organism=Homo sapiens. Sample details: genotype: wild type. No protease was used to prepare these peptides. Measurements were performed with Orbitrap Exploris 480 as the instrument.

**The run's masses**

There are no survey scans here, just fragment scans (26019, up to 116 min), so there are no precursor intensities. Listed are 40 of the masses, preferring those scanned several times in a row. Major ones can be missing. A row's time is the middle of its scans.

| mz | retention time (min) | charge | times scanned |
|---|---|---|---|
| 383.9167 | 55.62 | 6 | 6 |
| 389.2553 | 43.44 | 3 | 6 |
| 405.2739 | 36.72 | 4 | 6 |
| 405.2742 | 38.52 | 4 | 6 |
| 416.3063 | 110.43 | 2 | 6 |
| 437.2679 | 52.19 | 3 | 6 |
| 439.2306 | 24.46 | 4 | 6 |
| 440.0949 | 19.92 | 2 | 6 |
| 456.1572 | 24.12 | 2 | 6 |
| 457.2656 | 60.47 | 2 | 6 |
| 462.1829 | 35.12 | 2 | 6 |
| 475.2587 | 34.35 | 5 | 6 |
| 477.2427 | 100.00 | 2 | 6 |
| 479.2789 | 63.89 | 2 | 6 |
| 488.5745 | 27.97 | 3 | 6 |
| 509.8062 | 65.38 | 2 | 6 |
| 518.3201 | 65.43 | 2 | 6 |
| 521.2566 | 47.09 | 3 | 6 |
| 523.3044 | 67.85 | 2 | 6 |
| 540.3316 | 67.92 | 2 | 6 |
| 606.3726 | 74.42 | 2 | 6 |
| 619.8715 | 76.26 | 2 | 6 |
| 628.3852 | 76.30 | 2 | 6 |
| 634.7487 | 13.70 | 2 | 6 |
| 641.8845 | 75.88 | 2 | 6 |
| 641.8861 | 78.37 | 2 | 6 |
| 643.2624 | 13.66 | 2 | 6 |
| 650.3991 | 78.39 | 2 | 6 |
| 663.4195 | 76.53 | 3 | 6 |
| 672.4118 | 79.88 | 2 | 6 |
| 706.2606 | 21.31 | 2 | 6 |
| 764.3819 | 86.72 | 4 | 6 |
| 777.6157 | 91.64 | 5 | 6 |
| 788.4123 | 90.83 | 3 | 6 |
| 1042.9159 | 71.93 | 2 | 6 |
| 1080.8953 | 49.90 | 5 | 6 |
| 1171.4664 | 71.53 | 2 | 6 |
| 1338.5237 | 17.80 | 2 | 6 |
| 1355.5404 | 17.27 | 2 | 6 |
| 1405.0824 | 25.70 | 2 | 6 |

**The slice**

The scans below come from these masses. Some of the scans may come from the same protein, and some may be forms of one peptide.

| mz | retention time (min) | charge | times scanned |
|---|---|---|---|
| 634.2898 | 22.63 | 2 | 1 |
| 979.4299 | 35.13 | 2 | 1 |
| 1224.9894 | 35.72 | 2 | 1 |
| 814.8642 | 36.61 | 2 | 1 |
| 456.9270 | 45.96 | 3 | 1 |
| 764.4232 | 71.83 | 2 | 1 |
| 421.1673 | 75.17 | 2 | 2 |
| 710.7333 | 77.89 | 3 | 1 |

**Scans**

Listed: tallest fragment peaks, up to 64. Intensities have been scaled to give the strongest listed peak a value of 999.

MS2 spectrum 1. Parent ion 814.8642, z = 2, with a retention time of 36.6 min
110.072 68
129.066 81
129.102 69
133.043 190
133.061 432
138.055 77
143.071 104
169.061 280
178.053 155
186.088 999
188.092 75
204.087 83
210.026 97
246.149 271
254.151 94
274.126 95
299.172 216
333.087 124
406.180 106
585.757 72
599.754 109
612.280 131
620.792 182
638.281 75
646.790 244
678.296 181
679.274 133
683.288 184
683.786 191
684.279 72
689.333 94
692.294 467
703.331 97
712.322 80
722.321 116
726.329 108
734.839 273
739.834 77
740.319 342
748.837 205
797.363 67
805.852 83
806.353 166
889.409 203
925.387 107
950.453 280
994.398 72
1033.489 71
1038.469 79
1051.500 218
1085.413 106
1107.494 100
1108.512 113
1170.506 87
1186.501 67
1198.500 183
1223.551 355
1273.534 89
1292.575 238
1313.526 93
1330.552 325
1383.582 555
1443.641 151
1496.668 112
Proposed sequence: GQLGSC(cam)HPLTGDC(cam)IN (99%)
Protein: Laminin subunit alpha-3 (LAMA3, Q16787)
Ion assignments: imm. H at 110.072 | imm. C(cam) at 133.043 | y1 at 133.061 | b2-NH3 at 169.061 | b2 at 186.088 | b3 at 299.172 | int. GDC(cam) at 333.087 | y3 at 406.180 | b12²⁺ at 612.280 | y6 at 679.274 | b13-H2O²⁺ at 683.288 | b13-NH3²⁺ at 683.786 | b13²⁺ at 692.294 | a7 at 712.322 | y13²⁺ at 722.321 | b14-H2O²⁺ at 739.834 | b7 at 740.319 | b14²⁺ at 748.837 | parent-H2O²⁺ at 805.852 | parent-NH3²⁺ at 806.353 | y8 at 889.409 | b9 at 950.453 | b10-H2O at 1033.489 | b10 at 1051.500 | y10 at 1186.501 | b12 at 1223.551 | y11 at 1273.534 | y12-NH3 at 1313.526 | y12 at 1330.552 | b13 at 1383.582 | y13 at 1443.641 | b14 at 1496.668

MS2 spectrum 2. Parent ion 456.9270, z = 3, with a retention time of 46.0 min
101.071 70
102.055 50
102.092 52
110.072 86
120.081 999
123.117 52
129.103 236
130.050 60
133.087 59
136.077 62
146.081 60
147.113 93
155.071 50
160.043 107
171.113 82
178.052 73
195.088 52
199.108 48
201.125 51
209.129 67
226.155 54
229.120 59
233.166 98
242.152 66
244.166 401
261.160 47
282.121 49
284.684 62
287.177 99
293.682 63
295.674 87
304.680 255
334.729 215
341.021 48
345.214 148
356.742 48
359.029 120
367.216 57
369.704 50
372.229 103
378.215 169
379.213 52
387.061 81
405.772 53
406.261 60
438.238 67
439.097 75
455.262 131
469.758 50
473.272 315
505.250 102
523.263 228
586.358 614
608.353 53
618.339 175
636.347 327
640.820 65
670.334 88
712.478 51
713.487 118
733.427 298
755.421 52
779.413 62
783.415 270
Proposed sequence: LQHGSLFLQTPK (99%)
Protein: L-lactate dehydrogenase B chain (LDHB, P07195)
Ion assignments: imm. Q at 101.071 | imm. H at 110.072 | imm. F at 120.081 | y1-H2O at 129.103 | y1 at 147.113 | int. TP-CO at 171.113 | int. HG at 195.088 | int. TP at 199.108 | int. SL at 201.125 | y2-H2O at 226.155 | int. LF-CO at 233.166 | b2 at 242.152 | y2 at 244.166 | int. LF at 261.160 | int. HGS at 282.121 | y5²⁺ at 293.682 | y3 at 345.214 | y6²⁺ at 367.216 | b3 at 379.213 | y4-H2O at 455.262 | y4 at 473.272 | b5-H2O at 505.250 | b5 at 523.263 | y5 at 586.358 | a6 at 608.353 | b6-H2O at 618.339 | b6 at 636.347 | y6 at 733.427 | a7 at 755.421 | b7 at 783.415

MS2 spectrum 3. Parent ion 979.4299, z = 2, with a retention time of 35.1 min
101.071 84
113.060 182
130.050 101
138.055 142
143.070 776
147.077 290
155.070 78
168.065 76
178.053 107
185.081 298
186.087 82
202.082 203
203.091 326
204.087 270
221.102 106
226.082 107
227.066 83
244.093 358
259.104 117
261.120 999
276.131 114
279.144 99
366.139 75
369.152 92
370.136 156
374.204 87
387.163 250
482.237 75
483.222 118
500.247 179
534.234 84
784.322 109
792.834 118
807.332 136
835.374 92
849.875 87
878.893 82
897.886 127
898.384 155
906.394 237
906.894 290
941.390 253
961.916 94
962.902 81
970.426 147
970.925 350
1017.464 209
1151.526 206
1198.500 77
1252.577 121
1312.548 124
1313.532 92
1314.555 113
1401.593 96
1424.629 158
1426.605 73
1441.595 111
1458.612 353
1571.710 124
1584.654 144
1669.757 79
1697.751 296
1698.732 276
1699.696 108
Proposed sequence: SNGQLGSC(cam)HPLTGDC(cam)INQ (99%)
Protein: Laminin subunit alpha-3 (LAMA3, Q16787)
Ion assignments: imm. Q at 101.071 | y1-NH3 at 130.050 | y1 at 147.077 | int. GQ at 186.087 | b2 at 202.082 | y2-NH3 at 244.093 | b3 at 259.104 | y2 at 261.120 | b4-H2O at 369.152 | b4-NH3 at 370.136 | y3 at 374.204 | b4 at 387.163 | b5-H2O at 482.237 | b5-NH3 at 483.222 | b5 at 500.247 | y4 at 534.234 | b15-NH3²⁺ at 784.322 | b15²⁺ at 792.834 | y7 at 807.332 | y16²⁺ at 878.893 | b17-NH3²⁺ at 897.886 | b17-NH3²⁺ iso1 at 898.384 | b17²⁺ at 906.394 | b17²⁺ iso1 at 906.894 | b9 at 941.390 | parent-H2O²⁺ at 970.426 | parent-NH3²⁺ at 970.925 | y9 at 1017.464 | b11 at 1151.526 | b12 at 1252.577 | y11 at 1314.555 | y12 at 1401.593 | b14 at 1424.629 | y13-NH3 at 1441.595 | y13 at 1458.612 | b15 at 1584.654 | b16 at 1697.751

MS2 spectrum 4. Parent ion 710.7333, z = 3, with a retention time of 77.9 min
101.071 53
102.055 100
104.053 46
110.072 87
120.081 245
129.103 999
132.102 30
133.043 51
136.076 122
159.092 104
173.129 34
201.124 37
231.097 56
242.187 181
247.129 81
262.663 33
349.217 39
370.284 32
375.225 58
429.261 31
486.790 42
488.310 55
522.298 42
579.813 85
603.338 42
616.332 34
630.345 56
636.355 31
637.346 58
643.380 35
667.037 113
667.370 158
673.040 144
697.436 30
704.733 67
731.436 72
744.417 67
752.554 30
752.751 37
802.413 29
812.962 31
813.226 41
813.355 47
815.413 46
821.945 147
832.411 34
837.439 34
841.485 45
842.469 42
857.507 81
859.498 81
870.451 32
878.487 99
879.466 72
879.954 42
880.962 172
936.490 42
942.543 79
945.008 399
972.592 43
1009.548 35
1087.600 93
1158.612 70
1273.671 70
Proposed sequence: LKKSADTLWDIQKDLKDL (99%)
Protein: L-lactate dehydrogenase B chain (LDHB, P07195)
Ion assignments: imm. Q at 101.071 | y1 at 132.102 | imm. W at 159.092 | b2 at 242.187 | y2 at 247.129 | b3 at 370.284 | y3 at 375.225 | b8²⁺ at 429.261 | y8²⁺ at 486.790 | y4 at 488.310 | b9²⁺ at 522.298 | b10²⁺ at 579.813 | y5 at 603.338 | b11²⁺ at 636.355 | y10²⁺ at 637.346 | b6 at 643.380 | y17³⁺ at 673.040 | parent-H2O³⁺ at 704.733 | y6 at 731.436 | b7 at 744.417 | b14²⁺ at 821.945 | y14²⁺ at 837.439 | y7-H2O at 841.485 | y7-NH3 at 842.469 | b8 at 857.507 | y7 at 859.498 | b15²⁺ at 878.487 | y15²⁺ at 880.962 | y16-NH3²⁺ at 936.490 | b16²⁺ at 942.543 | y16²⁺ at 945.008 | y8 at 972.592 | y9 at 1087.600 | b10 at 1158.612 | y10 at 1273.671

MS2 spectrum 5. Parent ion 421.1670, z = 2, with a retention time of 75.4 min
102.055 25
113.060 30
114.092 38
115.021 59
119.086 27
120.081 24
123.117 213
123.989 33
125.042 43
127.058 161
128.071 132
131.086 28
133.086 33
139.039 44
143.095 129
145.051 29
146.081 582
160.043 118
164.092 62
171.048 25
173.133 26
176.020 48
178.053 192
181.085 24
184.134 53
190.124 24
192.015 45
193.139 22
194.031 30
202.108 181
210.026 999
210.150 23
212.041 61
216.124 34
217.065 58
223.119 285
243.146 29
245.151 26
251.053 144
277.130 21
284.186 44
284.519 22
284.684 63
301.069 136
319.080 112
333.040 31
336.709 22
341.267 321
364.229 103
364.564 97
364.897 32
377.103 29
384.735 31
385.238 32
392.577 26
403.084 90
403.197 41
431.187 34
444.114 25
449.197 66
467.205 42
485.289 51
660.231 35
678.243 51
Proposed sequence: unassigned

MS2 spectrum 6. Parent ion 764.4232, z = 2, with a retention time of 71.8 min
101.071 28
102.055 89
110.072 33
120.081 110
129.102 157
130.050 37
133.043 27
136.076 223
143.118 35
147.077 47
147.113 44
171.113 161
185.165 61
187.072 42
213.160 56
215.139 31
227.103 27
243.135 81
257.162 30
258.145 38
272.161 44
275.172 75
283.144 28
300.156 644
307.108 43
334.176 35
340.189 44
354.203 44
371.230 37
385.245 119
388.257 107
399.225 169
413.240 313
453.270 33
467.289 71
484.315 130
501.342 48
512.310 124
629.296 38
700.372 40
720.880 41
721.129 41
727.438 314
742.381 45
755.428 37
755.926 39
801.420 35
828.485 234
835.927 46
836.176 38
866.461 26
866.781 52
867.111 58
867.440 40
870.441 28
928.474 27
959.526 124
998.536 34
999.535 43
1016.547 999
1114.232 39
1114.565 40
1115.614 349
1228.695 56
Proposed sequence: LGELVGMTPEIIQK (90%)
Protein: Pre-mRNA-processing factor 19 (PRPF19, Q9UMS4)
Ion assignments: imm. Q at 101.071 | imm. E at 102.055 | y1-H2O at 129.102 | a2 at 143.118 | y1 at 147.113 | b2 at 171.113 | int. LV-CO at 185.165 | int. GE at 187.072 | int. LV at 213.160 | int. EL-CO at 215.139 | int. PE at 227.103 | int. EL at 243.135 | y2-H2O at 257.162 | y2-NH3 at 258.145 | a3 at 272.161 | y2 at 275.172 | b3 at 300.156 | int. PEI at 340.189 | y3-NH3 at 371.230 | a4 at 385.245 | y3 at 388.257 | int. GELV at 399.225 | b4 at 413.240 | int. PEII at 453.270 | y4-NH3 at 484.315 | y4 at 501.342 | b5 at 512.310 | b7 at 700.372 | y6 at 727.438 | parent-H2O²⁺ at 755.428 | parent-H2O²⁺ iso1 at 755.926 | b8 at 801.420 | y7 at 828.485 | y8 at 959.526 | y9-H2O at 998.536 | y9 at 1016.547 | y10 at 1115.614 | y11 at 1228.695

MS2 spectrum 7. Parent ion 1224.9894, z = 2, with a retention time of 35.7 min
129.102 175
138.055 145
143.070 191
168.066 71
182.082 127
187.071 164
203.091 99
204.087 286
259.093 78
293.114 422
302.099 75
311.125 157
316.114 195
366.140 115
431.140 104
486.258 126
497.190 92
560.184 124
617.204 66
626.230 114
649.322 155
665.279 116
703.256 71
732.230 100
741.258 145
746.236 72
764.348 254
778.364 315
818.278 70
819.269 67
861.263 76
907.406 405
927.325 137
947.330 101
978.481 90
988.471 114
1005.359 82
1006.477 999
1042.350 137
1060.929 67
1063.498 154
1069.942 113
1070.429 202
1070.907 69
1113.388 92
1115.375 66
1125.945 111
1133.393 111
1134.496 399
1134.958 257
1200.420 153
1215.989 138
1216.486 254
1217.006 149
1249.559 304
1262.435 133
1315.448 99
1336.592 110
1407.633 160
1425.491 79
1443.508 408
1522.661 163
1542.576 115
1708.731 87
Proposed sequence: LEKDYEEVGADSADGEDEGEEY (99%)
Protein: Tubulin alpha-1C chain (TUBA1C, Q9BQE3)
Ion assignments: y1 at 182.082 | int. AD at 187.071 | int. EE at 259.093 | y2-H2O at 293.114 | int. DGE at 302.099 | y2 at 311.125 | int. EGE at 316.114 | int. GEDE at 431.140 | b4 at 486.258 | y4 at 497.190 | y5 at 626.230 | b5 at 649.322 | y6 at 741.258 | b6 at 778.364 | b7 at 907.406 | y8 at 927.325 | a8 at 978.481 | b8-H2O at 988.471 | b8 at 1006.477 | y9 at 1042.350 | b20-H2O²⁺ at 1060.929 | b9 at 1063.498 | b20²⁺ at 1069.942 | y10 at 1113.388 | b21-NH3²⁺ at 1125.945 | y11 at 1200.420 | parent-H2O²⁺ at 1215.989 | parent-NH3²⁺ at 1216.486 | b11 at 1249.559 | y12 at 1315.448 | b12 at 1336.592 | b13 at 1407.633 | y14-H2O at 1425.491 | y14 at 1443.508 | b14 at 1522.661 | y15 at 1542.576 | b16 at 1708.731

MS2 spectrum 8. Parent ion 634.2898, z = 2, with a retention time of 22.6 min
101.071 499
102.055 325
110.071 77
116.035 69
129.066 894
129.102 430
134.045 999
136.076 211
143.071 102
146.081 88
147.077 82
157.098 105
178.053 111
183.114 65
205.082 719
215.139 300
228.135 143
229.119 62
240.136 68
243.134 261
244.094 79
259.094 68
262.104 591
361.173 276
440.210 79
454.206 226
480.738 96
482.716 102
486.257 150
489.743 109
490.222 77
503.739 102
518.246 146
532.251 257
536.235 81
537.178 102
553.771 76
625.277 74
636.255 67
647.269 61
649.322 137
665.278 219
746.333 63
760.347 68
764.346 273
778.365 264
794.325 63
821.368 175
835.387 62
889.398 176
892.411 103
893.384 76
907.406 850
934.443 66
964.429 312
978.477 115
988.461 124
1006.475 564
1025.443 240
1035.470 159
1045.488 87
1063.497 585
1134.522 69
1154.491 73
Relative to scan 7, this peptide measures about 1181.40 Da lighter. Shared peaks include that scan's b4, b5, b6, b7, b8 and b9. Moved by the same mass: that scan's y12 to 134.045 (y1 here), y14 to 262.104 (y3 here), y15 to 361.173 (y4 here).
Proposed sequence: LEKDYEEVGAD (99%)
Protein: Tubulin alpha-1C chain (TUBA1C, Q9BQE3)
Ion assignments: int. GA-CO at 101.071 | imm. E at 102.055 | y1-H2O at 116.035 | int. GA at 129.066 | int. VG-CO at 129.102 | y1 at 134.045 | imm. Y at 136.076 | int. VG at 157.098 | y2 at 205.082 | a2 at 215.139 | int. VGA at 228.135 | int. EV at 229.119 | b2 at 243.134 | y3-H2O at 244.094 | int. EE at 259.094 | y3 at 262.104 | y4 at 361.173 | b7²⁺ at 454.206 | b4 at 486.257 | b8²⁺ at 503.739 | b9²⁺ at 532.251 | int. EKDY at 536.235 | b5 at 649.322 | b6-H2O at 760.347 | b6 at 778.365 | b7-H2O at 889.398 | b7 at 907.406 | a8 at 978.477 | b8-H2O at 988.461 | b8 at 1006.475 | y9 at 1025.443 | b9-H2O at 1045.488 | b9 at 1063.497 | y10 at 1154.491

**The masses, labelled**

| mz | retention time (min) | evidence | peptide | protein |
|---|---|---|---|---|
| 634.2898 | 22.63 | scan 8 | LEKDYEEVGAD | TUBA1C |
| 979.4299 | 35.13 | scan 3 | SNGQLGSC(cam)HPLTGDC(cam)INQ | LAMA3 |
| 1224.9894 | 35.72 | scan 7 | LEKDYEEVGADSADGEDEGEEY | TUBA1C |
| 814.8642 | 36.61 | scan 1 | GQLGSC(cam)HPLTGDC(cam)IN | LAMA3 |
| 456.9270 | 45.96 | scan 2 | LQHGSLFLQTPK | LDHB |
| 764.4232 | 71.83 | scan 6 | LGELVGMTPEIIQK | PRPF19 |
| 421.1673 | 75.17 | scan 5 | unlabelled | - |
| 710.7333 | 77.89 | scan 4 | LKKSADTLWDIQKDLKDL | LDHB |

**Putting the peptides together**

- Scans 1 and 3: 2 peptides of Laminin subunit alpha-3 (LAMA3, Q16787). These scans cover residues 1791-1808 of its 3333 residues.
- Scans 2 and 4: 2 peptides of L-lactate dehydrogenase B chain (LDHB, P07195). These scans cover residues 66-77 and 317-334 of its 334 residues.
- Scans 7 and 8: 2 peptides of Tubulin alpha-1C chain (TUBA1C, Q9BQE3). These scans cover residues 428-449 of its 449 residues.